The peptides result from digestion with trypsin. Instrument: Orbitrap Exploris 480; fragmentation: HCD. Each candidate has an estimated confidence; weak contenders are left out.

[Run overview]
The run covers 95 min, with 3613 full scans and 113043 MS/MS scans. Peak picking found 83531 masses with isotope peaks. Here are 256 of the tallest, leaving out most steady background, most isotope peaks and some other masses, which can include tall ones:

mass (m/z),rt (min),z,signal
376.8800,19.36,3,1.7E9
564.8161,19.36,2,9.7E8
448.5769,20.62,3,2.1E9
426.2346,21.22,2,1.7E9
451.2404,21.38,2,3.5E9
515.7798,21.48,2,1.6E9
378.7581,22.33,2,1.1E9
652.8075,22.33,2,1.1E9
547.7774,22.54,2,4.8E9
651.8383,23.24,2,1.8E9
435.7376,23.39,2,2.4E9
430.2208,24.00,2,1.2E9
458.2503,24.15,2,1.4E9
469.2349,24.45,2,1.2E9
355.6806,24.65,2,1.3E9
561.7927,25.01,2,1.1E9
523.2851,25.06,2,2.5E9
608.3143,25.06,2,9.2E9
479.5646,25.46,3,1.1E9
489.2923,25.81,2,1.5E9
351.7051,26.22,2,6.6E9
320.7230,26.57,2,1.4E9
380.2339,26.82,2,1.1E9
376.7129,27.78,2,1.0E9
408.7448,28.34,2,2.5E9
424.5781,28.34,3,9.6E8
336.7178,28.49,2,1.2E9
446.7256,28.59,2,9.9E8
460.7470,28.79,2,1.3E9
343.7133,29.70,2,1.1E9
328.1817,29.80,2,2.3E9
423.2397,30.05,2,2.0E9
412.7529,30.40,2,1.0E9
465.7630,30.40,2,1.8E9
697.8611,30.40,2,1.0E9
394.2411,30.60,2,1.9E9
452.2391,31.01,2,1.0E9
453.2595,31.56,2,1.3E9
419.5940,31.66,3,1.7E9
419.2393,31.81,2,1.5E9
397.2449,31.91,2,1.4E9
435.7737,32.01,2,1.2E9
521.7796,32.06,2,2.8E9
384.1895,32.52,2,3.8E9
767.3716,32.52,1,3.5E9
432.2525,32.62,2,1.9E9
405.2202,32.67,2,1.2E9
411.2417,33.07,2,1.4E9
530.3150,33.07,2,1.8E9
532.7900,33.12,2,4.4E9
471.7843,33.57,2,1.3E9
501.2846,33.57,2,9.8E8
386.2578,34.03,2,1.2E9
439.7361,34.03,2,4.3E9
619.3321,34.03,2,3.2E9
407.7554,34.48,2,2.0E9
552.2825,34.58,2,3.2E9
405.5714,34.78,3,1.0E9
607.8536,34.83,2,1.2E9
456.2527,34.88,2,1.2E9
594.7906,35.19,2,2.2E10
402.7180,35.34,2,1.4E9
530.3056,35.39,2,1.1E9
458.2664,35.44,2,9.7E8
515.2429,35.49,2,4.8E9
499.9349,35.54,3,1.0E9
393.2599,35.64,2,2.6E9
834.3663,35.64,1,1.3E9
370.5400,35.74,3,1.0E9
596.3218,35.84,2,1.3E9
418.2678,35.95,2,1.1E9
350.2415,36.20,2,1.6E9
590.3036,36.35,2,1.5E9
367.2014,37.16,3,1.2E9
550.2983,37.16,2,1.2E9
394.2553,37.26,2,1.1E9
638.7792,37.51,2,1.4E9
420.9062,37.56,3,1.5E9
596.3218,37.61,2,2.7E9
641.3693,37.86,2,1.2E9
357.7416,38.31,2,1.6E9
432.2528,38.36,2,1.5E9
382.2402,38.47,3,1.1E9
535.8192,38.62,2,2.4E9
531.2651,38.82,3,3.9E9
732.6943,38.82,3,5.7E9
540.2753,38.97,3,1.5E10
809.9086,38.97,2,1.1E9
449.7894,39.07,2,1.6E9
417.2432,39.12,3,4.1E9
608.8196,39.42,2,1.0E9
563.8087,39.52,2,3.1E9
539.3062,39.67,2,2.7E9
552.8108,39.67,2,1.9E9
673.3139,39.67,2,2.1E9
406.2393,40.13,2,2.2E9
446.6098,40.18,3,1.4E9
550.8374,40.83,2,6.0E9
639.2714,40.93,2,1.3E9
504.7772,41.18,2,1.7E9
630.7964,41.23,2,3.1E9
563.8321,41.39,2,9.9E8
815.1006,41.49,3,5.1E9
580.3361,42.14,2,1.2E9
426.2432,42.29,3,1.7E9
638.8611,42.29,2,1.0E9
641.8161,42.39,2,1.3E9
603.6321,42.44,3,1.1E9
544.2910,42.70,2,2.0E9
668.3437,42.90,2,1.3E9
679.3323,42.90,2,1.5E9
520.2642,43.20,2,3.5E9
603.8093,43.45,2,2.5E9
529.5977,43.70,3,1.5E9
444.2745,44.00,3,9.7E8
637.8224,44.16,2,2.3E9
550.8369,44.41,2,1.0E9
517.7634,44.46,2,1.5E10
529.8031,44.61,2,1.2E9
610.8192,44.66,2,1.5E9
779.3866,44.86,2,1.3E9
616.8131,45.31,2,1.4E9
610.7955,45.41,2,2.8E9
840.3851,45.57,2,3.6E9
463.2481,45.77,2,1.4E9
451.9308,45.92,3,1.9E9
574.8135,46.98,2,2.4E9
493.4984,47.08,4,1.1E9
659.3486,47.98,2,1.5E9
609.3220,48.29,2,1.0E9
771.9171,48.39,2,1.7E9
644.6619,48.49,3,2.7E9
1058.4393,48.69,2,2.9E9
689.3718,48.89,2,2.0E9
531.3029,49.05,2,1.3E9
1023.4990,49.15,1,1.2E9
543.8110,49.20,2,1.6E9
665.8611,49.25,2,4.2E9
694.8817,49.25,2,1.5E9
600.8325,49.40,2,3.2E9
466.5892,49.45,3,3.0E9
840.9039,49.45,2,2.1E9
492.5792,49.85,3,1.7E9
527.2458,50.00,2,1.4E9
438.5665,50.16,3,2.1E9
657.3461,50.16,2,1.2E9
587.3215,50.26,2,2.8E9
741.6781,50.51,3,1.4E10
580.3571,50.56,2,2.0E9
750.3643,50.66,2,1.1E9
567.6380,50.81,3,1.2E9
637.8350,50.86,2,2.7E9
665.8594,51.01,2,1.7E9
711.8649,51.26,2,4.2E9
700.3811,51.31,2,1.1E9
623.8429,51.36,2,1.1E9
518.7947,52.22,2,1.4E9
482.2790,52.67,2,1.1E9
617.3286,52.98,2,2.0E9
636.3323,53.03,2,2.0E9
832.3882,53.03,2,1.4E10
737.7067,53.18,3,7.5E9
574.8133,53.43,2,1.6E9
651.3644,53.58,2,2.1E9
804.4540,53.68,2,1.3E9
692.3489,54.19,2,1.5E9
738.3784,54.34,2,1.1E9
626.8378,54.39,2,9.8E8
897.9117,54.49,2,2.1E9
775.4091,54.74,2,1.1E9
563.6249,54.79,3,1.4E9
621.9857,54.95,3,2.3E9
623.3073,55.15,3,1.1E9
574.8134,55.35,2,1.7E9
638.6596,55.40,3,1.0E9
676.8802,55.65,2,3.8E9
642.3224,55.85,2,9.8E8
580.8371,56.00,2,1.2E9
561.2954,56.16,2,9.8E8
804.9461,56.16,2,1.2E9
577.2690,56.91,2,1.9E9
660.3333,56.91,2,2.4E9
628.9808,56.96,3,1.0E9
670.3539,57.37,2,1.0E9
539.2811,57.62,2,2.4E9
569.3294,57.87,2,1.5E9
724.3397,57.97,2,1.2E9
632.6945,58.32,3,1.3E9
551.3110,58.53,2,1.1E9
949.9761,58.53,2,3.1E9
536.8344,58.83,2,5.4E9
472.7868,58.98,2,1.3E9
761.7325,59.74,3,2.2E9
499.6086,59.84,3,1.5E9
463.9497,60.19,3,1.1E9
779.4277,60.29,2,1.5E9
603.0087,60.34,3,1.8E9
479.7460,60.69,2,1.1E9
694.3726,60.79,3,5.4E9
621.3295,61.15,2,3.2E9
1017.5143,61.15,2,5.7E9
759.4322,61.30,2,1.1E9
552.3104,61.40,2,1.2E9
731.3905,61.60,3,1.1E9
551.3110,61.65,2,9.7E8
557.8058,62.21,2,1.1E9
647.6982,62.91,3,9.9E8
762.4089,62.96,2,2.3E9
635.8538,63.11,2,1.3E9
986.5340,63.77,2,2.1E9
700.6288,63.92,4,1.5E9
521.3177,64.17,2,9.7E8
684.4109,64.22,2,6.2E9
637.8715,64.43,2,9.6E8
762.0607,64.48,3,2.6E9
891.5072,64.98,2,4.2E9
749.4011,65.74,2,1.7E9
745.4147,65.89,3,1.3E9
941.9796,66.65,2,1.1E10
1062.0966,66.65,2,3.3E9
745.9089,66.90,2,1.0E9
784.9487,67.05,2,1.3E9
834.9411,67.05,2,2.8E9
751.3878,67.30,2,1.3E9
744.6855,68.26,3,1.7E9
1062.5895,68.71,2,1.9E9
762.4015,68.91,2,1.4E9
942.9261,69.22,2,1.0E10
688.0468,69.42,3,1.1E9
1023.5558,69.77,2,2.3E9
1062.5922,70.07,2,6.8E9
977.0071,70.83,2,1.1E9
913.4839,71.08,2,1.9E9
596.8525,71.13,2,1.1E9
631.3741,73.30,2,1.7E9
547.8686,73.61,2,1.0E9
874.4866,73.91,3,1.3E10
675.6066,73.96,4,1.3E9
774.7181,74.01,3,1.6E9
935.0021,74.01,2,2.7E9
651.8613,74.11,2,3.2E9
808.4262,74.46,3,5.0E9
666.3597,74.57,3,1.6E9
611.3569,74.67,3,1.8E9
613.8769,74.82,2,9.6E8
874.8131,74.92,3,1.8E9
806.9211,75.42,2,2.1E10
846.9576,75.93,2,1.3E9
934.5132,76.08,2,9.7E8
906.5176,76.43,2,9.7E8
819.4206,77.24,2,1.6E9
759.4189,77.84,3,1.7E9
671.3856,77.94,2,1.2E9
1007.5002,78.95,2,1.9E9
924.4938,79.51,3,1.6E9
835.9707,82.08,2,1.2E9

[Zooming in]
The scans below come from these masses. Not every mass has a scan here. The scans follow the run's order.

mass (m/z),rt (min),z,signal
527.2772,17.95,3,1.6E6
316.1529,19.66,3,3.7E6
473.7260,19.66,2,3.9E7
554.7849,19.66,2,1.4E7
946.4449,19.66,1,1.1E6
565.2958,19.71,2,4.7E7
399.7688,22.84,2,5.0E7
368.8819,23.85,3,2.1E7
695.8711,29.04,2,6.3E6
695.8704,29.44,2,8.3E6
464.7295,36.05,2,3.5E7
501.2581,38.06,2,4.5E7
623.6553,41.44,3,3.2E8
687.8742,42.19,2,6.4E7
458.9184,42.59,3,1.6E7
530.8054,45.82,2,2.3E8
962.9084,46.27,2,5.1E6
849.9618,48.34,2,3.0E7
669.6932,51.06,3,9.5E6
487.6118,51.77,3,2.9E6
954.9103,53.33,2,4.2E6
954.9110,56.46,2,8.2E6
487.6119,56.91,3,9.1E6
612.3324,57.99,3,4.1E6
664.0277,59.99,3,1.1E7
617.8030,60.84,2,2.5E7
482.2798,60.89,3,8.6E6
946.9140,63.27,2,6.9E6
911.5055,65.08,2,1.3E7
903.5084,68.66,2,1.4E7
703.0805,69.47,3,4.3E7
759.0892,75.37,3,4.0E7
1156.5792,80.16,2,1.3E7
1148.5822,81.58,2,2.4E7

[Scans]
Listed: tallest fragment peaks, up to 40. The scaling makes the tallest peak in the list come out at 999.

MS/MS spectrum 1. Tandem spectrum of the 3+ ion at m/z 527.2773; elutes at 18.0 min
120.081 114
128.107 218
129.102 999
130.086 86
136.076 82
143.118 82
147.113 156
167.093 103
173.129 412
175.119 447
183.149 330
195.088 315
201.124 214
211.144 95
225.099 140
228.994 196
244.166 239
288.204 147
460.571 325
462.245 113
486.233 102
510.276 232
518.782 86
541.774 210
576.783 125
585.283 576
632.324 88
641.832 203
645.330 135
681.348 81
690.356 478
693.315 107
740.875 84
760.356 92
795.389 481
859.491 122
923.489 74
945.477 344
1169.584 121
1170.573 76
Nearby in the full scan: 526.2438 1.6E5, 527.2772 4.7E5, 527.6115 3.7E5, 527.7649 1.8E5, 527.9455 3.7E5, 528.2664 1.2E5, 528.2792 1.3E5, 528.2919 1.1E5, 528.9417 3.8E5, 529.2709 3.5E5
Peak annotations:
m/z 175.12: y1 +R
m/z 288.20: y2 +I
m/z 645.33: y5 +NNQ[+0.9840]
m/z 760.36: y6 +D
m/z 945.48: y8 +GK
m/z 541.77: y9 2+ +H
m/z 1169.58: y10 +S
m/z 585.28: y10 2+
m/z 641.83: y11 2+ +I
m/z 690.36: y12 2+ +P
m/z 460.57: y12 3+
m/z 740.88: y13 2+ +T
m/z 201.12: b2 +VT
m/z 576.78: y10-NH3 2+
m/z 681.35: y12-H2O 2+
m/z 173.13: a2
m/z 167.09: internal HG-CO
m/z 183.15: internal PI-CO
m/z 195.09: internal HG
m/z 211.14: internal PI
m/z 225.10: internal SH
Putative IDs:
  VTPISHGKDNNQ[+0.9840]IR - 0.45
  VTPISHGKDNN[+0.9840]QIR - 0.25
  VTPISHGKDN[+0.9840]NQIR - 0.25
The doubt is over which residue is modified.

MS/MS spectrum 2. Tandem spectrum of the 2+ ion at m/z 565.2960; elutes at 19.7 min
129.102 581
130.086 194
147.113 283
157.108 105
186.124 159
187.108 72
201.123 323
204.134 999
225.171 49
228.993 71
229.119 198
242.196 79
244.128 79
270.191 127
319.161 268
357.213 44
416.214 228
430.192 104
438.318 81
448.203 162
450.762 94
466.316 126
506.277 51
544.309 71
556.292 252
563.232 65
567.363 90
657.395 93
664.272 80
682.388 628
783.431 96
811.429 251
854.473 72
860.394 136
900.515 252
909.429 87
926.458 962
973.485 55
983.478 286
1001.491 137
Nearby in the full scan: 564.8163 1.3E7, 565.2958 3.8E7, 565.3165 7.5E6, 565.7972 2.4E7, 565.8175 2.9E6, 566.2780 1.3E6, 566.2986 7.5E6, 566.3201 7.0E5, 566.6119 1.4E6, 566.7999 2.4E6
Peak annotations:
m/z 147.11: y1 +K
m/z 204.13: y2 +G
m/z 319.16: y3 +D
m/z 448.20: y4 +E
m/z 563.23: y5 +D
m/z 664.27: y6 +T
m/z 860.39: y8 +PV
m/z 973.49: y9 +L
m/z 270.19: b2 +RL
m/z 466.32: b4 +PV
m/z 567.36: b5 +T
m/z 682.39: b6 +D
m/z 811.43: b7 +E
m/z 926.46: b8 +D
m/z 983.48: b9 +G
m/z 129.10: y1-H2O
m/z 130.09: y1-NH3
m/z 186.12: y2-H2O
m/z 187.11: y2-NH3
m/z 430.19: y4-H2O
m/z 909.43: b8-NH3
m/z 242.20: a2
m/z 438.32: a4
m/z 783.43: a7
m/z 556.29: prec-H2O 2+
m/z 201.12: internal VT
Putative IDs:
  RLPVTDEDGK - 0.99

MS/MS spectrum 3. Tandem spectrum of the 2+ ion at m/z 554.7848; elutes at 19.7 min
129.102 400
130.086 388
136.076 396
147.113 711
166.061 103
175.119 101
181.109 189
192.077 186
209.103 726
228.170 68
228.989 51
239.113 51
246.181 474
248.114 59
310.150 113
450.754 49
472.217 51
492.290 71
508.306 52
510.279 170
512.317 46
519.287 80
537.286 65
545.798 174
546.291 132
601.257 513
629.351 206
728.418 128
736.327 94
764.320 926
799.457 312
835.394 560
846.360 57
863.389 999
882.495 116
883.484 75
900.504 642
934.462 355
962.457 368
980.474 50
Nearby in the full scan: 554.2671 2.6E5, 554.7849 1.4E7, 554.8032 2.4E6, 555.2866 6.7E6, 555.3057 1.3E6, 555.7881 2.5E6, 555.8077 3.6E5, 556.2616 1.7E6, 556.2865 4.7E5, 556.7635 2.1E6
Peak annotations:
m/z 147.11: y1 +K
m/z 246.18: y2 +V
m/z 472.22: b4
m/z 601.26: b5 +E
m/z 764.32: b6 +Y
m/z 863.39: b7 +V
m/z 962.46: b8 +V
m/z 129.10: y1-H2O
m/z 130.09: y1-NH3
m/z 228.17: y2-H2O
m/z 846.36: b7-NH3
m/z 736.33: a6
m/z 835.39: a7
m/z 934.46: a8
m/z 136.08: immonium Y
Putative IDs:
  REGEEYVVK - 0.99

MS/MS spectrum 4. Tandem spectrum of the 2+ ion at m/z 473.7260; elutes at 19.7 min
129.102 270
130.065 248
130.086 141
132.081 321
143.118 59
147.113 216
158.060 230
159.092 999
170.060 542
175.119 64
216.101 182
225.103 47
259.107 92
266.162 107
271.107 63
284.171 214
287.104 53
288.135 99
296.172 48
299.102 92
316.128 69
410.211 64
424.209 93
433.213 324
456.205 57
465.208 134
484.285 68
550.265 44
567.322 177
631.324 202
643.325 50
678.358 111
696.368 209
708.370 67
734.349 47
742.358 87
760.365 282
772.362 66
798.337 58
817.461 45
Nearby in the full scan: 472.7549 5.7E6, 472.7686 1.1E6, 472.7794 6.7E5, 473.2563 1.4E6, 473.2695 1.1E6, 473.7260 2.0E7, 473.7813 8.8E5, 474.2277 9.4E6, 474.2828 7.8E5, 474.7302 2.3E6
Peak annotations:
m/z 147.11: y1 +K
m/z 284.17: y2 +H
m/z 484.29: y4 +SL
m/z 631.32: y5 +M[+15.9949]
m/z 760.37: y6 +E
m/z 316.13: b2 +WE
m/z 129.10: y1-H2O
m/z 130.09: y1-NH3
m/z 266.16: y2-H2O
m/z 567.32: y5-CH4SO
m/z 696.37: y6-CH4SO
m/z 742.36: y6-H2O
m/z 288.14: a2
m/z 465.21: prec-NH3 2+
m/z 159.09: immonium W
Putative IDs:
  WEM[+15.9949]SLHK - 0.99

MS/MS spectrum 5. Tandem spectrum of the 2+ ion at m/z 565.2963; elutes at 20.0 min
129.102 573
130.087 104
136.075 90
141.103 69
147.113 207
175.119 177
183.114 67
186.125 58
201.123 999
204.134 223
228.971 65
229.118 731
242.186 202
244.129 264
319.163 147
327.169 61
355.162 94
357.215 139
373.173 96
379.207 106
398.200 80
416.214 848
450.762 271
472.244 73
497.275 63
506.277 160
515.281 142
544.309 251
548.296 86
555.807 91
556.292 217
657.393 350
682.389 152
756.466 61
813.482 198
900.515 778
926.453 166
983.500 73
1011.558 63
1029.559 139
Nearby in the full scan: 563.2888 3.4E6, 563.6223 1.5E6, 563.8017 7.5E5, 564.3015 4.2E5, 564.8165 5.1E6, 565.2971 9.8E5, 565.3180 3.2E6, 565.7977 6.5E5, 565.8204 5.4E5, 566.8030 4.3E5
The same precursor as scan 2 and at about the same time. Recurring here: scan 2's b6, b8, y1, y2 and y3.
Peak annotations:
m/z 147.11: y1 +K
m/z 204.13: y2 +G
m/z 319.16: y3 +D
m/z 682.39: b6
m/z 926.45: b8 +ED
m/z 129.10: y1-H2O
m/z 130.09: y1-NH3
m/z 186.13: y2-H2O
m/z 373.17: y7-H2O 2+
m/z 556.29: prec-H2O 2+
Putative IDs:
  RLPVTDEDGK - 0.90

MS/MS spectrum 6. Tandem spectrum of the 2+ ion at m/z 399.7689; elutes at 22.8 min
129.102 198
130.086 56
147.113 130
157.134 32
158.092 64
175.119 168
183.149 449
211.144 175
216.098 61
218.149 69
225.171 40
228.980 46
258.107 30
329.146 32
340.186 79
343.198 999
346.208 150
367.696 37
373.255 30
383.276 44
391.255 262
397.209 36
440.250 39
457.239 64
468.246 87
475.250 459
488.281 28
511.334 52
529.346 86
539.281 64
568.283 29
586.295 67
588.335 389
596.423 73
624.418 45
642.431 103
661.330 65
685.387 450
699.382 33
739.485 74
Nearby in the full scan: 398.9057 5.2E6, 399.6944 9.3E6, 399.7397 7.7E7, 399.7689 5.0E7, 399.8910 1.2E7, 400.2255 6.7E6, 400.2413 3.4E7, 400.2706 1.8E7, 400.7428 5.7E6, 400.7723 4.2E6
Peak annotations:
m/z 175.12: y1 +R
m/z 529.35: y5
m/z 642.43: y6 +L
m/z 624.42: b6
m/z 158.09: y1-NH3
m/z 596.42: a6
m/z 391.26: prec-NH3 2+
Putative IDs:
  RLGIIAR - 0.40
  RLGLIAR - 0.05
I/L variants: identical fragment masses.

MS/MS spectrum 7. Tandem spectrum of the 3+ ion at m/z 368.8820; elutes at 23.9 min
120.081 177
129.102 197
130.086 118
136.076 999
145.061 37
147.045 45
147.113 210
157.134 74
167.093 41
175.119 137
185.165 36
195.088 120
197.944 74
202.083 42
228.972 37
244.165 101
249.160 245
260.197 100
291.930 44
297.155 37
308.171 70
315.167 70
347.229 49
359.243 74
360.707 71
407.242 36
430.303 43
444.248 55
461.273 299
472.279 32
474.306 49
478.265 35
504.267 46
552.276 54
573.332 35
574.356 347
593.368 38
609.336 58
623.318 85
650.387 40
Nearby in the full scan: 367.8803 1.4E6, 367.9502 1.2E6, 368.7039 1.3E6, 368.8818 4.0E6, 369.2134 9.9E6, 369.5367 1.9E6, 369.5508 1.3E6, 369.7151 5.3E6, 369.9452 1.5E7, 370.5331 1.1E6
Peak annotations:
m/z 147.11: y1 +K
m/z 244.17: y2 +P
m/z 195.09: b2 +GH
m/z 308.17: b3 +L
m/z 407.24: b4 +V
m/z 129.10: y1-H2O
m/z 130.09: y1-NH3
m/z 167.09: a2
m/z 120.08: immonium F
Putative IDs:
  GHLVAFVHPK - 0.95

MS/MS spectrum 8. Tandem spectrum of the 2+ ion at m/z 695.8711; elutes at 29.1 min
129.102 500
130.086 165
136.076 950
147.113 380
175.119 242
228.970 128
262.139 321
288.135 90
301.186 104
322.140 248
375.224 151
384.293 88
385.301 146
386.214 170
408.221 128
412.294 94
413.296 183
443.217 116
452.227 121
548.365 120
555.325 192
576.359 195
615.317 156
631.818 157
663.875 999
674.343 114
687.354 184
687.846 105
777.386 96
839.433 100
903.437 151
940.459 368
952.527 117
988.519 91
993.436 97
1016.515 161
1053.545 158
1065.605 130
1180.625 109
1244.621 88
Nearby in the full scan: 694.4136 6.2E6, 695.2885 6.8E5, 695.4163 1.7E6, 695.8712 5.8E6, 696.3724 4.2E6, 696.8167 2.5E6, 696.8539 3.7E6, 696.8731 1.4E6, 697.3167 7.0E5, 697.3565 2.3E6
Peak annotations:
m/z 147.11: y1 +K
m/z 262.14: y2 +D
m/z 375.22: y3 +L
m/z 555.33: b5
m/z 903.44: b8 +M[+15.9949]NS
m/z 452.23: b8 2+
m/z 1016.52: b9 +L
m/z 1244.62: b11 +LD
m/z 129.10: y1-H2O
m/z 130.09: y1-NH3
m/z 839.43: b8-CH4SO
m/z 443.22: b8-H2O 2+
m/z 952.53: b9-CH4SO
m/z 1065.61: b10-CH4SO
m/z 1180.63: b11-CH4SO
m/z 988.52: a9
m/z 663.88: prec-CH4SO 2+
m/z 687.35: prec-NH3 2+
Putative IDs:
  RIVADM[+15.9949]NSLLDK - 0.90

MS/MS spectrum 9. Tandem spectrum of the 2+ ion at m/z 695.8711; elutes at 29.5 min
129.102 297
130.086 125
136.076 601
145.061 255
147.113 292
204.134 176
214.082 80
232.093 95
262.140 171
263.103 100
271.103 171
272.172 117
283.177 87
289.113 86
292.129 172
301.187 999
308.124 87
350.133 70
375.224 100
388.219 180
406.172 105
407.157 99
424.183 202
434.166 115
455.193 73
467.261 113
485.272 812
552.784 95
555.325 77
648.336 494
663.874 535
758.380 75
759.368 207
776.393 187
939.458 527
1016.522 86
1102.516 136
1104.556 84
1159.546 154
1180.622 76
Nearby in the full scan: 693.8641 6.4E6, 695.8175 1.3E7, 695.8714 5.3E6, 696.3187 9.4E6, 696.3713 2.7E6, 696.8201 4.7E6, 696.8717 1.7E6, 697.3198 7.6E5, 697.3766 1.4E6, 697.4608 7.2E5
The same precursor as scan 8 and at about the same time. The peaks in common include that scan's b5, b9, y1, y2 and y3.
Peak annotations:
m/z 147.11: y1 +K
m/z 262.14: y2 +D
m/z 375.22: y3 +L
m/z 555.33: b5
m/z 1016.52: b9
m/z 129.10: y1-H2O
m/z 130.09: y1-NH3
m/z 663.87: prec-CH4SO 2+
Putative IDs:
  RIVADM[+15.9949]NSLLDK - 0.90
Probably mixed in: SGSGYYQYPSPGK (2+, m/z 695.82): b2 145.06, y2 204.13, b3 232.09, b4 289.11, y3 301.19, y4 388.22, y5 485.27, y6 648.34, y7 776.39, y8 939.46, y9 1102.52, y10 1159.55

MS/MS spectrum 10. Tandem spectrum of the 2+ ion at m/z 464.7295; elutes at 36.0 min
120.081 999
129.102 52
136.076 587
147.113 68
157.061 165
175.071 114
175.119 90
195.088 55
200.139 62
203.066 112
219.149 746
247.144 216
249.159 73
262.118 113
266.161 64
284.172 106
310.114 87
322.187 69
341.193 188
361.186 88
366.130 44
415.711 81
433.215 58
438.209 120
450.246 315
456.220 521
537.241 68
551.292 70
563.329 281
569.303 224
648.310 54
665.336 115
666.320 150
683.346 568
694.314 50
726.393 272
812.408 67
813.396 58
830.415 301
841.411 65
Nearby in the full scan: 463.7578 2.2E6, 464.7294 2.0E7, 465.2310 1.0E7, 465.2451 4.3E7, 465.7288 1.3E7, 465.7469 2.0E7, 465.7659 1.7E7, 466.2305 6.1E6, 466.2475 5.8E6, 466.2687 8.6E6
Peak annotations:
m/z 175.12: y1 +R
m/z 322.19: y2 +F
m/z 450.25: y3 +Q
m/z 563.33: y4 +L
m/z 726.39: y5 +Y
m/z 203.07: b2 +SD
m/z 366.13: b3 +Y
m/z 433.22: y3-NH3
m/z 175.07: a2
m/z 456.22: prec-NH3 2+
m/z 120.08: immonium F
m/z 136.08: immonium Y
Putative IDs:
  SDYLQFR - 0.99

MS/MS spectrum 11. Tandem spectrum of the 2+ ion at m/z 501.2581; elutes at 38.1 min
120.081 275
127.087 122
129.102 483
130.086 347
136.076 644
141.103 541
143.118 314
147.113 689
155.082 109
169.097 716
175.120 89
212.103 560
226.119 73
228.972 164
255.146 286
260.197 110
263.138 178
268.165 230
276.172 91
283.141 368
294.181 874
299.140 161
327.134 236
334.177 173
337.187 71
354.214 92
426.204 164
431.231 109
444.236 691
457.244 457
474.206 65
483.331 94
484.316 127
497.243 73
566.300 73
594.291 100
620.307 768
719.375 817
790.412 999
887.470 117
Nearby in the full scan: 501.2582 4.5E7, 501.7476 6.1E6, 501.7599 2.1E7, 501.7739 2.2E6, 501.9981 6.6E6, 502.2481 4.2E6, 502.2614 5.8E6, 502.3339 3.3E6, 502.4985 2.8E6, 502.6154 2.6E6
Peak annotations:
m/z 147.11: y1 +K
m/z 294.18: y2 +F
m/z 457.24: y3 +Y
m/z 620.31: y4 +Y
m/z 719.38: y5 +V
m/z 790.41: y6 +A
m/z 887.47: y7 +P
m/z 444.24: y7 2+
m/z 212.10: b3 +GGP
m/z 283.14: b4 +A
m/z 129.10: y1-H2O
m/z 130.09: y1-NH3
m/z 276.17: y2-H2O
m/z 255.15: a4
m/z 127.09: internal GP-CO
m/z 141.10: internal PA-CO
m/z 155.08: internal GP
m/z 169.10: internal PA
m/z 226.12: internal GPA
m/z 263.14: internal VY
m/z 268.17: internal PAV
m/z 299.14: internal YY-CO
m/z 327.13: internal YY
m/z 334.18: internal AVY
m/z 426.20: internal VYY
m/z 431.23: internal PAVY
m/z 594.29: internal PAVYY
m/z 120.08: immonium F
m/z 136.08: immonium Y
Putative IDs:
  GGPAVYYFK - 0.99

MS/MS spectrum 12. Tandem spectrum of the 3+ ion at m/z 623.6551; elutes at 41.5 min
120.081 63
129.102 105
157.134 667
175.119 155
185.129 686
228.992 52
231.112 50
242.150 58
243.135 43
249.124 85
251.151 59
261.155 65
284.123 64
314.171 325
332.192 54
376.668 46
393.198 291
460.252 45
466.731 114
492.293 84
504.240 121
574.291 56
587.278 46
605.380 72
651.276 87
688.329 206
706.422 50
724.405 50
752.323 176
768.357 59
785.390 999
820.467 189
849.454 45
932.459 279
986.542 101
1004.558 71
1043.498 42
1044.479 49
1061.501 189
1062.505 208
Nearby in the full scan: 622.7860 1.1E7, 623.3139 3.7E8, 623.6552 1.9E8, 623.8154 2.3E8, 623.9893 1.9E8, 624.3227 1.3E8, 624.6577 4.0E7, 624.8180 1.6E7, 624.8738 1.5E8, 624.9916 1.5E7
Peak annotations: no ion series assigned
Putative IDs: unassigned

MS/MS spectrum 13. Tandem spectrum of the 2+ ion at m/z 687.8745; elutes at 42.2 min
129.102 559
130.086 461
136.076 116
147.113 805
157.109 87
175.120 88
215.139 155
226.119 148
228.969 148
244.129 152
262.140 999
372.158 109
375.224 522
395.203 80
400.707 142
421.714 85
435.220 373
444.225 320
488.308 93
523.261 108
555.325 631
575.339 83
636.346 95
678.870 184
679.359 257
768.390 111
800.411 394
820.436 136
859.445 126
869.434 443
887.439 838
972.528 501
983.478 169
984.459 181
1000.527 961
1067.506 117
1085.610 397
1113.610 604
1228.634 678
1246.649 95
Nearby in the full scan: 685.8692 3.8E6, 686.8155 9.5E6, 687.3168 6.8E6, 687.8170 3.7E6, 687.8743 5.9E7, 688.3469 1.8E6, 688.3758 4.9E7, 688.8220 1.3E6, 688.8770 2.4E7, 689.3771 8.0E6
Against scan 8, this peptide measures about 15.99 Da lighter. Shared peaks include scan 8's b5, y1, y2 and y3. Shifted by that mass, divided by the ion's charge: scan 8's b8 to 887.44, b8 2+ to 444.23, b9 to 1000.53, b11 to 1228.63.
Peak annotations:
m/z 147.11: y1 +K
m/z 262.14: y2 +D
m/z 375.22: y3 +L
m/z 488.31: y4 +L
m/z 575.34: y5 +S
m/z 555.33: b5
m/z 800.41: b7 +MN
m/z 400.71: b7 2+
m/z 887.44: b8 +S
m/z 444.23: b8 2+
m/z 1000.53: b9 +L
m/z 1113.61: b10 +L
m/z 1228.63: b11 +D
m/z 129.10: y1-H2O
m/z 130.09: y1-NH3
m/z 244.13: y2-H2O
m/z 869.43: b8-H2O
m/z 435.22: b8-H2O 2+
m/z 859.45: a8
m/z 972.53: a9
m/z 1085.61: a10
m/z 678.87: prec-H2O 2+
m/z 679.36: prec-NH3 2+
Putative IDs:
  RIVADMNSLLDK - 0.99

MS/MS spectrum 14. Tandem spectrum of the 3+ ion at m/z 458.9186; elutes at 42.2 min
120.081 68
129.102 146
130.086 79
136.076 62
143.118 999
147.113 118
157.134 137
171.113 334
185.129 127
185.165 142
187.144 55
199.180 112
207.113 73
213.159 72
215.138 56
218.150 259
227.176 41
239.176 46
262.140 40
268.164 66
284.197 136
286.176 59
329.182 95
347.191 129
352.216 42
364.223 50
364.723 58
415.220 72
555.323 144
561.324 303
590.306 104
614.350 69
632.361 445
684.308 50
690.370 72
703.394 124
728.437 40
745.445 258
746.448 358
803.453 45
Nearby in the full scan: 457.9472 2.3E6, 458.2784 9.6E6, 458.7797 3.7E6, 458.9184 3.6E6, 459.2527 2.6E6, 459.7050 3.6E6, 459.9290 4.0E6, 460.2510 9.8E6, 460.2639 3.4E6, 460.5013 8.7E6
Same neutral mass as scan 13, in a different charge state and at about the same time. Recurring here: scan 13's b5, y1 and y2.
Peak annotations:
m/z 147.11: y1 +K
m/z 262.14: y2 +D
m/z 555.32: b5
m/z 129.10: y1-H2O
m/z 130.09: y1-NH3
Putative IDs:
  RIVADMNSLLDK - 0.90

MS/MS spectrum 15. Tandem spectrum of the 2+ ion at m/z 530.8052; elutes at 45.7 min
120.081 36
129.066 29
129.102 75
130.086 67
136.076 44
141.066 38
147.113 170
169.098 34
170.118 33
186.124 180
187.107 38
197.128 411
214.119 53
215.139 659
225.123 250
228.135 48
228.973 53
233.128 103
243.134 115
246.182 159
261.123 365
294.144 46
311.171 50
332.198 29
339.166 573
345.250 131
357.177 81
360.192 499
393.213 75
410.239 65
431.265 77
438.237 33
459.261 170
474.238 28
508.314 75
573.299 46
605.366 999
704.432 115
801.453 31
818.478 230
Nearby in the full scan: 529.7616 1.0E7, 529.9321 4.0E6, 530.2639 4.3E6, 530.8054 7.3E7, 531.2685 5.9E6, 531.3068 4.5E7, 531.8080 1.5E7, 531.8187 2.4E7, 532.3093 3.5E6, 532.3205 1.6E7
Peak annotations:
m/z 147.11: y1 +K
m/z 246.18: y2 +V
m/z 345.25: y3 +V
m/z 508.31: y4 +Y
m/z 605.37: y5 +P
m/z 704.43: y6 +V
m/z 818.48: y7 +N
m/z 243.13: b2 +EL
m/z 357.18: b3 +N
m/z 129.10: y1-H2O
m/z 130.09: y1-NH3
m/z 801.45: y7-NH3
m/z 225.12: b2-H2O
m/z 339.17: b3-H2O
m/z 438.24: b4-H2O
m/z 215.14: a2
m/z 186.12: internal NV-CO
m/z 197.13: internal VP
m/z 214.12: internal NV
m/z 228.14: internal LN
m/z 233.13: internal PY-CO
m/z 261.12: internal PY
m/z 311.17: internal NVP
m/z 360.19: internal VPY
m/z 459.26: internal VPYV
m/z 474.24: internal NVPY
m/z 136.08: immonium Y
Putative IDs:
  ELNVPYVVK - 0.99

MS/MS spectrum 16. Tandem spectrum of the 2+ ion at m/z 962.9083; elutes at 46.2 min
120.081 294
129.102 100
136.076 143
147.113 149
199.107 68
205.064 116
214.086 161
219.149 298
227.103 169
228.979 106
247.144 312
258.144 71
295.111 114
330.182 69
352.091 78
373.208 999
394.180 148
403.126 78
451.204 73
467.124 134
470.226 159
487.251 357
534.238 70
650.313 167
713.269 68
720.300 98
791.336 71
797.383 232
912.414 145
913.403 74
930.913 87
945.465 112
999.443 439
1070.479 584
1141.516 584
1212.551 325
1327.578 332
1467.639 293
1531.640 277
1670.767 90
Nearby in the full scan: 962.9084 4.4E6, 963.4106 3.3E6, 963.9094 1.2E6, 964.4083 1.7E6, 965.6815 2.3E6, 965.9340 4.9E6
Peak annotations:
m/z 147.11: y1 +K
m/z 373.21: y3 +PE
m/z 487.25: y4 +N
m/z 650.31: y5 +Y
m/z 797.38: y6 +F
m/z 912.41: y7 +D
m/z 999.44: y8 +S
m/z 1070.48: y9 +A
m/z 1141.52: y10 +A
m/z 1212.55: y11 +A
m/z 1327.58: y12 +D
m/z 1531.64: y14 +GM[+15.9949]
m/z 247.14: b2 +VF
m/z 394.18: b3 +M[+15.9949]
m/z 451.20: b4 +G
m/z 713.27: b6 +M[+15.9949]D
m/z 129.10: y1-H2O
m/z 258.14: y2-H2O
m/z 470.23: y4-NH3
m/z 1467.64: y14-CH4SO
m/z 330.18: b3-CH4SO
m/z 534.24: b5-CH4SO
m/z 720.30: b7-CH4SO
m/z 791.34: b8-CH4SO
m/z 219.15: a2
m/z 930.91: prec-CH4SO 2+
m/z 199.11: internal PE-CO
m/z 205.06: internal M[+15.9949]G
m/z 227.10: internal PE
m/z 295.11: internal FM[+15.9949]
m/z 467.12: internal M[+15.9949]GM[+15.9949]D
m/z 120.08: immonium F
m/z 136.08: immonium Y
Putative IDs:
  VFM[+15.9949]GM[+15.9949]DAAASDFYNPEK - 0.99

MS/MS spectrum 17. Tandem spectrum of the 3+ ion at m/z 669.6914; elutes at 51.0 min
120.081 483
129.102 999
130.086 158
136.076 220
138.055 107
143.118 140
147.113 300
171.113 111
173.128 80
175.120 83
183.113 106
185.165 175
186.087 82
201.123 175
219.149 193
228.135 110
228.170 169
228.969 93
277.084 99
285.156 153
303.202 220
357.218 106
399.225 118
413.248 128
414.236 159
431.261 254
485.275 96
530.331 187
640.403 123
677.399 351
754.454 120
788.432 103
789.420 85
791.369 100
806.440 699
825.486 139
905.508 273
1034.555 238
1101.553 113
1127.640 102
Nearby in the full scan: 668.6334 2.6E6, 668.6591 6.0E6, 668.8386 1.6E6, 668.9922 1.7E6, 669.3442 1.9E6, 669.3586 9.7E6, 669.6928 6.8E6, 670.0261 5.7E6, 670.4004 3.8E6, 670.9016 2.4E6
Peak annotations:
m/z 147.11: y1 +K
m/z 303.20: y3 +GV
m/z 431.26: y4 +Q
m/z 530.33: y5 +V
m/z 677.40: y6 +F
m/z 806.44: y7 +E
m/z 905.51: y8 +V
m/z 1034.56: y9 +E
m/z 228.17: b2 +VK
m/z 357.22: b3 +E
m/z 640.40: b6 +LGL
m/z 754.45: b7 +N
m/z 825.49: b8 +A
m/z 413.25: b8 2+
m/z 1101.55: b10 +M[+15.9949]E
m/z 129.10: y1-H2O
m/z 130.09: y1-NH3
m/z 414.24: y4-NH3
m/z 788.43: y7-H2O
m/z 789.42: y7-NH3
m/z 143.12: internal LG-CO
m/z 171.11: internal LG
m/z 186.09: internal NA
m/z 228.14: internal LN
m/z 277.08: internal M[+15.9949]E
m/z 285.16: internal GLN
m/z 120.08: immonium F
Putative IDs:
  VKELGLNAM[+15.9949]EVEFVQGVK isolated at M+1 - 0.99

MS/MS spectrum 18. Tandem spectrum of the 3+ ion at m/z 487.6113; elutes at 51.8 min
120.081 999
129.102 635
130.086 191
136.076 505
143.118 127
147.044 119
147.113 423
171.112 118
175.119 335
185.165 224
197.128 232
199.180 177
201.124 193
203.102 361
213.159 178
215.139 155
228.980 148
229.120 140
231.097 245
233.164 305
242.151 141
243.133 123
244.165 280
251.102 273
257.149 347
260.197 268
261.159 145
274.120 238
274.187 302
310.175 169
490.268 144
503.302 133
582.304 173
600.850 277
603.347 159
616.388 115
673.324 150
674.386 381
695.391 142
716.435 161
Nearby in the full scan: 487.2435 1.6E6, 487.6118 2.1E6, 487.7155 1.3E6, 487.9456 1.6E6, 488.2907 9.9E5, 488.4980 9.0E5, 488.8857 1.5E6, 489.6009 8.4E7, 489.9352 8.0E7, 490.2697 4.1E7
Peak annotations:
m/z 147.11: y1 +K
m/z 244.17: y2 +P
m/z 503.30: y4 +MK
m/z 616.39: y5 +L
m/z 231.10: b2 +TE
m/z 129.10: y1-H2O
m/z 130.09: y1-NH3
m/z 203.10: a2
Putative IDs:
  TEILQM[+15.9949]LLMKPK - 0.90

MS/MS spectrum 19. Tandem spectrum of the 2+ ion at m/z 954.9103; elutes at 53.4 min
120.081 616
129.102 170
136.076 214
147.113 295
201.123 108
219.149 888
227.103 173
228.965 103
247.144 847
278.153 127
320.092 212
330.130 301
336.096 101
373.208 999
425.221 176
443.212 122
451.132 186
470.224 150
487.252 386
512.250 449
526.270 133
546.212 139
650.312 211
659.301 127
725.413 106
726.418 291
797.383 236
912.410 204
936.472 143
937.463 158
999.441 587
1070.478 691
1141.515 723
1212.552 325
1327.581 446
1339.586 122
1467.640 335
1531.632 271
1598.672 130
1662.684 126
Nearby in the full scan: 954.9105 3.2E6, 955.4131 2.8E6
Relative to scan 16, the neutral mass is about 16.00 Da lighter. Recurring here: that scan's y6, y7, y8, y9, y10, y11, y12 and y14.
Peak annotations:
m/z 147.11: y1 +K
m/z 373.21: y3 +PE
m/z 487.25: y4 +N
m/z 650.31: y5 +Y
m/z 797.38: y6 +F
m/z 912.41: y7 +D
m/z 999.44: y8 +S
m/z 1070.48: y9 +A
m/z 1141.52: y10 +A
m/z 1212.55: y11 +A
m/z 1327.58: y12 +D
m/z 1531.63: y14 +GM[+15.9949]
m/z 1662.68: y15 +M
m/z 247.14: b2 +VF
m/z 129.10: y1-H2O
m/z 470.22: y4-NH3
m/z 1467.64: y14-CH4SO
m/z 1598.67: y15-CH4SO
m/z 219.15: a2
m/z 227.10: internal PE
m/z 320.09: internal GM[+15.9949]D
m/z 451.13: internal MGM[+15.9949]D
m/z 120.08: immonium F
m/z 136.08: immonium Y
Putative IDs:
  VFMGM[+15.9949]DAAASDFYNPEK - 0.98

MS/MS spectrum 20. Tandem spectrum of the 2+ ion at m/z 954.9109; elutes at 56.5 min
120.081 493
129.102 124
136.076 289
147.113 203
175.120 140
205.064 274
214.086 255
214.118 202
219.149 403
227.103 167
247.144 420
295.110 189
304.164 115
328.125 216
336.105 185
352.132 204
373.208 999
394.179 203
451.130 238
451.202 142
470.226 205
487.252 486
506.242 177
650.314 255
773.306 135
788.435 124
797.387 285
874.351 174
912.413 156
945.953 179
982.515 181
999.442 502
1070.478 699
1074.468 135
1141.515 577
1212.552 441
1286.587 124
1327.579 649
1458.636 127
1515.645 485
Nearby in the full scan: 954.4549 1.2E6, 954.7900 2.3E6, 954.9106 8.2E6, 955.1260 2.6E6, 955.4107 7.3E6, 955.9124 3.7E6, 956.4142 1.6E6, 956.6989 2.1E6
Same precursor as scan 19, but 3 min later. A modification may sit on another residue here, which would move the fragments between the two sites. Recurring here: that scan's y5, y6, y7, y8, y9, y10, y11 and y12.
Peak annotations:
m/z 147.11: y1 +K
m/z 373.21: y3 +PE
m/z 487.25: y4 +N
m/z 650.31: y5 +Y
m/z 797.39: y6 +F
m/z 912.41: y7 +D
m/z 999.44: y8 +S
m/z 1070.48: y9 +A
m/z 1141.52: y10 +A
m/z 1212.55: y11 +A
m/z 1327.58: y12 +D
m/z 1515.65: y14 +GM
m/z 247.14: b2 +VF
m/z 394.18: b3 +M[+15.9949]
m/z 451.20: b4 +G
m/z 129.10: y1-H2O
m/z 470.23: y4-NH3
m/z 219.15: a2
m/z 205.06: internal M[+15.9949]G
m/z 214.12: internal AAA
m/z 227.10: internal PE
m/z 295.11: internal FM[+15.9949]
m/z 336.11: internal M[+15.9949]GM
m/z 352.13: internal FM[+15.9949]G
m/z 451.13: internal M[+15.9949]GMD
m/z 120.08: immonium F
m/z 136.08: immonium Y
Putative IDs:
  VFM[+15.9949]GMDAAASDFYNPEK - 0.99

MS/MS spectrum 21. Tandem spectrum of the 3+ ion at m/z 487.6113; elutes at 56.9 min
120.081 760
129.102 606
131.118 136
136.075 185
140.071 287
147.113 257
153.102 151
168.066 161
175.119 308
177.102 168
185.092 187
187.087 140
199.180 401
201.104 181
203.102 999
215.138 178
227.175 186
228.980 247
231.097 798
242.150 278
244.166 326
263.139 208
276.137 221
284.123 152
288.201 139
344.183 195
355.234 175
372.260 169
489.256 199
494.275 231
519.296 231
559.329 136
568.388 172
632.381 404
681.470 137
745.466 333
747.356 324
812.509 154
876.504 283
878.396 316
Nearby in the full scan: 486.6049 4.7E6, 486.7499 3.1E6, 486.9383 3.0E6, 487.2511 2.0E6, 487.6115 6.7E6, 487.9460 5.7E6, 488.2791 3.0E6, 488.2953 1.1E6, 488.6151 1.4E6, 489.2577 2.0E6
The same precursor as scan 18, but 5 min later. A modification may sit on another residue here, which would move the fragments between the two sites. The peaks in common include scan 18's b2, y1 and y2.
Peak annotations:
m/z 147.11: y1 +K
m/z 244.17: y2 +P
m/z 372.26: y3 +K
m/z 519.30: y4 +M[+15.9949]
m/z 632.38: y5 +L
m/z 745.47: y6 +L
m/z 876.50: y7 +M
m/z 559.33: y9 2+ +LQ
m/z 231.10: b2 +TE
m/z 344.18: b3 +I
m/z 129.10: y1-H2O
m/z 355.23: y3-NH3
m/z 681.47: y6-CH4SO
m/z 812.51: y7-CH4SO
m/z 494.28: y8-NH3 2+
m/z 203.10: a2
m/z 199.18: internal IL-CO
m/z 227.18: internal IL
m/z 242.15: internal LQ
m/z 276.14: internal M[+15.9949]K
Putative IDs:
  TEILQMLLM[+15.9949]KPK - 0.99

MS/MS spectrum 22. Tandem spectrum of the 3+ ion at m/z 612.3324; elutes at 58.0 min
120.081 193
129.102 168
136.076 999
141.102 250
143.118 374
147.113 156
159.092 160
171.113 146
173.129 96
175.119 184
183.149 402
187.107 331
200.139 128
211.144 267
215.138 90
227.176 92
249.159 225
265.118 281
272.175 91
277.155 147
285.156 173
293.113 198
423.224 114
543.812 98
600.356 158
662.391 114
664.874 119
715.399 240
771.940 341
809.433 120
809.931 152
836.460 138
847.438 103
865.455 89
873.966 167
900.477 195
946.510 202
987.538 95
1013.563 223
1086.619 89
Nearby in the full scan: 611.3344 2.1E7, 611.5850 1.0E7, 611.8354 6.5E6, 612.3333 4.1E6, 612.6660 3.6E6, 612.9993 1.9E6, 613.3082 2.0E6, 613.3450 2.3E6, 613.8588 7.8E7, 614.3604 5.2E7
Peak annotations:
m/z 175.12: y1 +R
m/z 1086.62: y9
m/z 543.81: y9 2+
m/z 600.36: y10 2+ +I
m/z 664.87: y11 2+ +E
m/z 715.40: y12 2+ +T
m/z 771.94: y13 2+ +L
m/z 836.46: y14 2+ +E
m/z 293.11: b2 +YE
m/z 265.12: a2
m/z 136.08: immonium Y
Putative IDs:
  YELTEIGKEEIEIIR - 0.99

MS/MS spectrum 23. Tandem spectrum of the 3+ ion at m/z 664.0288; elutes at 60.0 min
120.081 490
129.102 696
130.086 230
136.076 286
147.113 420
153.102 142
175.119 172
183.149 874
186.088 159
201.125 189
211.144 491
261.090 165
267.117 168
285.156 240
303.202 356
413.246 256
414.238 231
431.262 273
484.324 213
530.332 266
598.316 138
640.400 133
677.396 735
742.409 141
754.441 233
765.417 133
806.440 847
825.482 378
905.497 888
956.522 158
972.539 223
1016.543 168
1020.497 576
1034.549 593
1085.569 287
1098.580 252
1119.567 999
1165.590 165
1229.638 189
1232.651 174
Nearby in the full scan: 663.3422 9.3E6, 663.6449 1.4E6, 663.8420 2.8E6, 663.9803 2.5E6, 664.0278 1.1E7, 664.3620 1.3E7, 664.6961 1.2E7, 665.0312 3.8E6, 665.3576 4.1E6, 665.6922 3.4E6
Peak annotations:
m/z 147.11: y1 +K
m/z 303.20: y3 +GV
m/z 431.26: y4 +Q
m/z 530.33: y5 +V
m/z 677.40: y6 +F
m/z 806.44: y7 +E
m/z 905.50: y8 +V
m/z 1034.55: y9 +E
m/z 1165.59: y10 +M
m/z 640.40: b6
m/z 754.44: b7 +N
m/z 825.48: b8 +A
m/z 413.25: b8 2+
m/z 956.52: b9 +M
m/z 1085.57: b10 +E
m/z 129.10: y1-H2O
m/z 130.09: y1-NH3
m/z 414.24: y4-NH3
m/z 1016.54: y9-H2O
m/z 211.14: b2-NH3
m/z 186.09: internal NA
m/z 261.09: internal ME
m/z 285.16: internal GLN
m/z 120.08: immonium F
Putative IDs:
  VKELGLNAMEVEFVQGVK - 0.99

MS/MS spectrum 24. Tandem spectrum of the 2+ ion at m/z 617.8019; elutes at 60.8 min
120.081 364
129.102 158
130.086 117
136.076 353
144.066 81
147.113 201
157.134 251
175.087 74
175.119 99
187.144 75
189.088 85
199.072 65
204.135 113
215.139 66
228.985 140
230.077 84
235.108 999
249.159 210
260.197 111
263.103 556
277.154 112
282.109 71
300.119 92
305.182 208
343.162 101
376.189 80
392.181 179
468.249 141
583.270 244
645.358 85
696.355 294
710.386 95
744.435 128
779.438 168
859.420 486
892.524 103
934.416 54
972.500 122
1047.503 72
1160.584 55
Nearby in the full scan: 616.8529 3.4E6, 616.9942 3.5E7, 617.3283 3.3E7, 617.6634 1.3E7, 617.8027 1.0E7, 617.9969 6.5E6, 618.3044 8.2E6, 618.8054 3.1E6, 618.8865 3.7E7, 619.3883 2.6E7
Peak annotations:
m/z 147.11: y1 +K
m/z 204.14: y2 +G
m/z 305.18: y3 +T
m/z 468.25: y4 +Y
m/z 583.27: y5 +D
m/z 696.36: y6 +I
m/z 859.42: y7 +Y
m/z 972.50: y8 +I
m/z 263.10: b2 +DF
m/z 376.19: b3 +I
m/z 129.10: y1-H2O
m/z 130.09: y1-NH3
m/z 235.11: a2
m/z 249.16: internal IY-CO
m/z 277.15: internal IY
m/z 392.18: internal YID
m/z 120.08: immonium F
m/z 136.08: immonium Y
Putative IDs:
  DFIYIDYTGK - 0.99

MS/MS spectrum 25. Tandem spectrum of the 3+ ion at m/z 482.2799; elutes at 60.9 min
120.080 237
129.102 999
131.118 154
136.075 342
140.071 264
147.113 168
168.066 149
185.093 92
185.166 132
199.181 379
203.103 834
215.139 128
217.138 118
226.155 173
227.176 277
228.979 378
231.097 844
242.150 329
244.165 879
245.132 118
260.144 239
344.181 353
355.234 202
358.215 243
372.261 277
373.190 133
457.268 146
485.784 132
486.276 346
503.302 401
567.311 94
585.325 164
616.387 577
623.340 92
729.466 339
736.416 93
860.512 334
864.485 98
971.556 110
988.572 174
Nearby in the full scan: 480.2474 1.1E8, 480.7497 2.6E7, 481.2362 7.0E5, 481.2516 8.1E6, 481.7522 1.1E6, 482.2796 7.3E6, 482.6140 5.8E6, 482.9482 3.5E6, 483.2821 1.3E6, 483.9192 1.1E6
Relative to scan 18, this peptide measures about 15.99 Da lighter. The peaks in common include scan 18's b2, y1, y2, y4 and y5.
Peak annotations:
m/z 147.11: y1 +K
m/z 244.17: y2 +P
m/z 372.26: y3 +K
m/z 503.30: y4 +M
m/z 616.39: y5 +L
m/z 729.47: y6 +L
m/z 860.51: y7 +M
m/z 988.57: y8 +Q
m/z 231.10: b2 +TE
m/z 344.18: b3 +I
m/z 457.27: b4 +L
m/z 585.33: b5 +Q
m/z 129.10: y1-H2O
m/z 226.16: y2-H2O
m/z 355.23: y3-NH3
m/z 486.28: y4-NH3
m/z 971.56: y8-NH3
m/z 567.31: b5-H2O
m/z 203.10: a2
m/z 199.18: internal IL-CO
m/z 217.14: internal ML-CO
m/z 227.18: internal IL
m/z 242.15: internal LQ
m/z 245.13: internal ML
m/z 260.14: internal MK
m/z 358.22: internal MLL
m/z 373.19: internal LQM
Putative IDs:
  TEILQMLLMKPK - 0.99

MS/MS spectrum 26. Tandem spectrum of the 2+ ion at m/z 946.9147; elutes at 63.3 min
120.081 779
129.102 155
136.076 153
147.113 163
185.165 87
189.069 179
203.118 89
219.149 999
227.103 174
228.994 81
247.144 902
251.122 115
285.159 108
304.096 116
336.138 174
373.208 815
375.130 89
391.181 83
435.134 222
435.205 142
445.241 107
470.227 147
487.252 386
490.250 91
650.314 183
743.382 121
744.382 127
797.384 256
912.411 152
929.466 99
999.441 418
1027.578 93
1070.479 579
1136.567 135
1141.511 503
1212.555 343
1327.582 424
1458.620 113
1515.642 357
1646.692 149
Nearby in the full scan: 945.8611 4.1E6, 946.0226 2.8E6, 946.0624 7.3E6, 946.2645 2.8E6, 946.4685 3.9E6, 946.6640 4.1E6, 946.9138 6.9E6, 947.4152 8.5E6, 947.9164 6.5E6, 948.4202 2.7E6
Relative to scan 19, this peptide measures about 15.99 Da lighter. Recurring here: that scan's y5, y6, y7, y8, y9, y10, y11 and y12. Shifted by that mass: scan 19's y14 to 1515.64, y15 to 1646.69.
Peak annotations:
m/z 147.11: y1 +K
m/z 373.21: y3 +PE
m/z 487.25: y4 +N
m/z 650.31: y5 +Y
m/z 797.38: y6 +F
m/z 912.41: y7 +D
m/z 999.44: y8 +S
m/z 1070.48: y9 +A
m/z 1141.51: y10 +A
m/z 1212.56: y11 +A
m/z 1327.58: y12 +D
m/z 1458.62: y13 +M
m/z 1515.64: y14 +G
m/z 1646.69: y15 +M
m/z 247.14: b2 +VF
m/z 435.21: b4 +MG
m/z 129.10: y1-H2O
m/z 470.23: y4-NH3
m/z 219.15: a2
m/z 189.07: internal MG
m/z 227.10: internal PE
m/z 304.10: internal GMD
m/z 336.14: internal FMG
m/z 375.13: internal GMDA
m/z 435.13: internal MGMD
m/z 120.08: immonium F
m/z 136.08: immonium Y
Putative IDs:
  VFMGMDAAASDFYNPEK - 0.99

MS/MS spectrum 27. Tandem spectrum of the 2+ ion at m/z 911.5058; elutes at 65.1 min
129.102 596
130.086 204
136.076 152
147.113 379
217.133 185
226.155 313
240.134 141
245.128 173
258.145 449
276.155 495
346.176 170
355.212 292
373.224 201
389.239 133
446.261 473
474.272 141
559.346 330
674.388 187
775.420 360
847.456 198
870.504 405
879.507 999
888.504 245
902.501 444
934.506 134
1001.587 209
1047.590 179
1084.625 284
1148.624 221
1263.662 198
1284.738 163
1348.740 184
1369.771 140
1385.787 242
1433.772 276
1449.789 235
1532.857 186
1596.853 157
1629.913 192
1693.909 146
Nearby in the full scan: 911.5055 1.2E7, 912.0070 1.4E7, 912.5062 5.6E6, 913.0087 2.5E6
Peak annotations:
m/z 147.11: y1 +K
m/z 276.16: y2 +E
m/z 389.24: y3 +L
m/z 1693.91: y14
m/z 847.46: y14 2+
m/z 1433.77: b12
m/z 129.10: y1-H2O
m/z 130.09: y1-NH3
m/z 258.15: y2-H2O
m/z 674.39: y6-H2O
m/z 1629.91: y14-CH4SO
m/z 1369.77: b12-CH4SO
m/z 879.51: prec-CH4SO 2+
m/z 902.50: prec-H2O 2+
Putative IDs:
  KLEEIM[+15.9949]LEKGFVLEK - 0.80

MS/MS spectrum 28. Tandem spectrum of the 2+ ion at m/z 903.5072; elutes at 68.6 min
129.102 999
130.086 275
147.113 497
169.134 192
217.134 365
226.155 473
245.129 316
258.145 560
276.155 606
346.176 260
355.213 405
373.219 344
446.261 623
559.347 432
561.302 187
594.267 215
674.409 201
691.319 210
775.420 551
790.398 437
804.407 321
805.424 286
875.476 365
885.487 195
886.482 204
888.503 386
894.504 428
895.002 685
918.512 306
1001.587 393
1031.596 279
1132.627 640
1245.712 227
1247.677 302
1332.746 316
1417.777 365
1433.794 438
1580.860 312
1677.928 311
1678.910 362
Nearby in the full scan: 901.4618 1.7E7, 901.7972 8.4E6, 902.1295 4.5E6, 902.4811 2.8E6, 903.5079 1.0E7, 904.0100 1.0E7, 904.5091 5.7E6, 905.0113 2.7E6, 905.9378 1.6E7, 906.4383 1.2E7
Peak annotations:
m/z 147.11: y1 +K
m/z 276.16: y2 +E
m/z 1677.93: y14
m/z 1417.78: b12
m/z 129.10: y1-H2O
m/z 130.09: y1-NH3
m/z 258.15: y2-H2O
m/z 894.50: prec-H2O 2+
m/z 895.00: prec-NH3 2+
Putative IDs:
  KLEEIMLEKGFVLEK - 0.75

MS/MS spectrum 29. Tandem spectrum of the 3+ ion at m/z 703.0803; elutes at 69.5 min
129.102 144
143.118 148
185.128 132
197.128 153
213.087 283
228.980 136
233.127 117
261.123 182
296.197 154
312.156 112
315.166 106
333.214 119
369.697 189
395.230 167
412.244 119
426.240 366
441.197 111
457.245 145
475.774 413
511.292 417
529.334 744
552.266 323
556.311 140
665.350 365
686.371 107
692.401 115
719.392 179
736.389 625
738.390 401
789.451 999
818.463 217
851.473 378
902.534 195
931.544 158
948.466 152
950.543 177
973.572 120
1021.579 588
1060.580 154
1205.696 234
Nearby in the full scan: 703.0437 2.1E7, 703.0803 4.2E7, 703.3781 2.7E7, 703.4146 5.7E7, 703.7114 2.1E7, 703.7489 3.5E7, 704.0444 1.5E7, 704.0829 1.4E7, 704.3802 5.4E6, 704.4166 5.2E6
Peak annotations: no ion series assigned
Putative IDs: no peptide assigned

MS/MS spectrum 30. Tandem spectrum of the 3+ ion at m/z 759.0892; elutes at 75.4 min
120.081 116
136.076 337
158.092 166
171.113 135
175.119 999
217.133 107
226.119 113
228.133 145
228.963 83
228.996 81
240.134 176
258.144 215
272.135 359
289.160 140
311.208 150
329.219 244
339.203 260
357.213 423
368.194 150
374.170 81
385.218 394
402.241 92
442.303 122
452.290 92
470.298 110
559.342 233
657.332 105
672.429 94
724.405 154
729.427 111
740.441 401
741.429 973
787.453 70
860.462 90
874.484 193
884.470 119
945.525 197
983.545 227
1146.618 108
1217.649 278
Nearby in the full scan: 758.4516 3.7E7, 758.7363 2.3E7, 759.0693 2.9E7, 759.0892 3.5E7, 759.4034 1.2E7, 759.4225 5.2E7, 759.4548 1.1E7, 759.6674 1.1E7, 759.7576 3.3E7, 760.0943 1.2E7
Peak annotations:
m/z 559.34: y5
m/z 672.43: y6 +L
m/z 787.45: y7 +D
m/z 874.48: y8 +S
m/z 945.53: y9 +A
m/z 171.11: b2 +GI
m/z 884.47: b8
m/z 983.55: b9 +V
m/z 1146.62: b10 +Y
m/z 1217.65: b11 +A
m/z 385.22: internal RDI
m/z 136.08: immonium Y
Putative IDs:
  GIISERDIVYAIASDLPLTTK - 0.95
  GISIERDIVYAIASDLPLTTK - 0.05
These differ by one swap of neighbours.

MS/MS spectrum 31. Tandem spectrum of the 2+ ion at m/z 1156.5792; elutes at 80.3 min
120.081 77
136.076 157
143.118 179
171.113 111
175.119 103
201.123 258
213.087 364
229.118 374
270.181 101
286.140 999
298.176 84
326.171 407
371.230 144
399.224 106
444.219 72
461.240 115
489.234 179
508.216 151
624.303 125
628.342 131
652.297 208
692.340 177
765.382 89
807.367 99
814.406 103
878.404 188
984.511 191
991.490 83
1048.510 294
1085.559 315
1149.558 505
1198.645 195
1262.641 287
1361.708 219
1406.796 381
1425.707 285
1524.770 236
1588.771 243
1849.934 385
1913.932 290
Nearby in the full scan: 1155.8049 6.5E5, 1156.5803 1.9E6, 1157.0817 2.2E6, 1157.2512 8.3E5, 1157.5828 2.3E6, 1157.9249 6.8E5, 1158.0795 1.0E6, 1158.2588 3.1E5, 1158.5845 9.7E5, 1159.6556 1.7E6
Peak annotations:
m/z 175.12: y1 +R
m/z 508.22: y4 +GEM[+15.9949]
m/z 692.34: y6 +AL
m/z 807.37: y7 +D
m/z 878.40: y8 +A
m/z 991.49: y9 +L
m/z 1048.51: y10 +G
m/z 1149.56: y11 +T
m/z 1262.64: y12 +I
m/z 1425.71: y13 +Y
m/z 1588.77: y14 +Y
m/z 1913.93: y17 +PDI
m/z 229.12: b2 +DL
m/z 286.14: b3 +G
m/z 399.22: b4 +I
m/z 444.22: y4-CH4SO
m/z 628.34: y6-CH4SO
m/z 814.41: y8-CH4SO
m/z 984.51: y10-CH4SO
m/z 1085.56: y11-CH4SO
m/z 1198.65: y12-CH4SO
m/z 1361.71: y13-CH4SO
m/z 1524.77: y14-CH4SO
m/z 1849.93: y17-CH4SO
m/z 201.12: a2
m/z 371.23: a4
m/z 143.12: internal LG-CO
m/z 171.11: internal LG
m/z 213.09: internal PD
m/z 326.17: internal IPD
m/z 489.23: internal PDIY
m/z 652.30: internal PDIYY
m/z 765.38: internal PDIYYI
m/z 136.08: immonium Y
Putative IDs:
  DLGIPDIYYITGLADALGEM[+15.9949]R - 0.99

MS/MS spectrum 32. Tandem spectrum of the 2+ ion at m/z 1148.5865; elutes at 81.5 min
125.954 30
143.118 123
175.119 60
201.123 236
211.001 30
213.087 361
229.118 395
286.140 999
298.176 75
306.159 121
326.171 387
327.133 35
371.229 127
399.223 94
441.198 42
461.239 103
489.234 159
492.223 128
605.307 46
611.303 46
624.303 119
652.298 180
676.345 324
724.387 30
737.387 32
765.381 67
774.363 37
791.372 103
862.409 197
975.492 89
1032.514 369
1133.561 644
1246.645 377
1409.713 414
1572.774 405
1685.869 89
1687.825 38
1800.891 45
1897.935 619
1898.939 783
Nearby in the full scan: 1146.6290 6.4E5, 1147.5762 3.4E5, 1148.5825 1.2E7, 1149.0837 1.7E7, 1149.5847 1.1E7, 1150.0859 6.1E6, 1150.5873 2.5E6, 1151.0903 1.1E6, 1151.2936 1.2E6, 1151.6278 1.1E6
Against scan 31, this peptide measures about 15.99 Da lighter. Shared peaks include scan 31's b2, b3, b4 and y1. Moved by the same mass: scan 31's y4 to 492.22, y6 to 676.35, y7 to 791.37, y8 to 862.41, y9 to 975.49.
Peak annotations:
m/z 175.12: y1 +R
m/z 306.16: y2 +M
m/z 492.22: y4 +GE
m/z 605.31: y5 +L
m/z 676.35: y6 +A
m/z 791.37: y7 +D
m/z 862.41: y8 +A
m/z 975.49: y9 +L
m/z 1032.51: y10 +G
m/z 1133.56: y11 +T
m/z 1246.65: y12 +I
m/z 1409.71: y13 +Y
m/z 1572.77: y14 +Y
m/z 1685.87: y15 +I
m/z 1800.89: y16 +D
m/z 1897.94: y17 +P
m/z 229.12: b2 +DL
m/z 286.14: b3 +G
m/z 399.22: b4 +I
m/z 611.30: b6 +PD
m/z 724.39: b7 +I
m/z 201.12: a2
m/z 371.23: a4
m/z 213.09: internal PD
m/z 326.17: internal IPD
m/z 327.13: internal YY
m/z 489.23: internal PDIY
m/z 652.30: internal PDIYY
m/z 765.38: internal PDIYYI
m/z 1898.94: y17 isotope
Putative IDs:
  DLGIPDIYYITGLADALGEMR - 0.90

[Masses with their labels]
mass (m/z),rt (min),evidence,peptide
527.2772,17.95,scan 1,VTPISHGKDNNQ[+0.9840]IR (site uncertain)
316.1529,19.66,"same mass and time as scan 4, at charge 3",WEM[+15.9949]SLHK
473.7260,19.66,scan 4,WEM[+15.9949]SLHK
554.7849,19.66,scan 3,REGEEYVVK
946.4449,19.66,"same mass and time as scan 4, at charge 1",WEM[+15.9949]SLHK
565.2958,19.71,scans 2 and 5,RLPVTDEDGK
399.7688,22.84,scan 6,RLGIIAR (only a guess)
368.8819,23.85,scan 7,GHLVAFVHPK
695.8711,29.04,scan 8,RIVADM[+15.9949]NSLLDK
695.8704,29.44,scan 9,RIVADM[+15.9949]NSLLDK
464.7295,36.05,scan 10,SDYLQFR
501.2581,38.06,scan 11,GGPAVYYFK
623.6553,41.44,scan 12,no label
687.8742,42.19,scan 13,RIVADMNSLLDK
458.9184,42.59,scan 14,RIVADMNSLLDK
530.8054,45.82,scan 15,ELNVPYVVK
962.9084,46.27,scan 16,VFM[+15.9949]GM[+15.9949]DAAASDFYNPEK
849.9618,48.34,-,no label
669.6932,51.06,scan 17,VKELGLNAM[+15.9949]EVEFVQGVK isolated at M+1
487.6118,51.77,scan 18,TEILQM[+15.9949]LLMKPK
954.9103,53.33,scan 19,VFMGM[+15.9949]DAAASDFYNPEK
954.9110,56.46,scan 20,VFM[+15.9949]GMDAAASDFYNPEK
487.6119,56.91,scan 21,TEILQMLLM[+15.9949]KPK
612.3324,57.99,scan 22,YELTEIGKEEIEIIR
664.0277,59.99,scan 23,VKELGLNAMEVEFVQGVK
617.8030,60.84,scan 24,DFIYIDYTGK
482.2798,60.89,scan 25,TEILQMLLMKPK
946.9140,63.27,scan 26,VFMGMDAAASDFYNPEK
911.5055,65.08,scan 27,KLEEIM[+15.9949]LEKGFVLEK (uncertain)
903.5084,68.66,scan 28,KLEEIMLEKGFVLEK (uncertain)
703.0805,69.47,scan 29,no label
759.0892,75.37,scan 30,GIISERDIVYAIASDLPLTTK
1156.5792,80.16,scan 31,DLGIPDIYYITGLADALGEM[+15.9949]R
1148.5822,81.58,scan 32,DLGIPDIYYITGLADALGEMR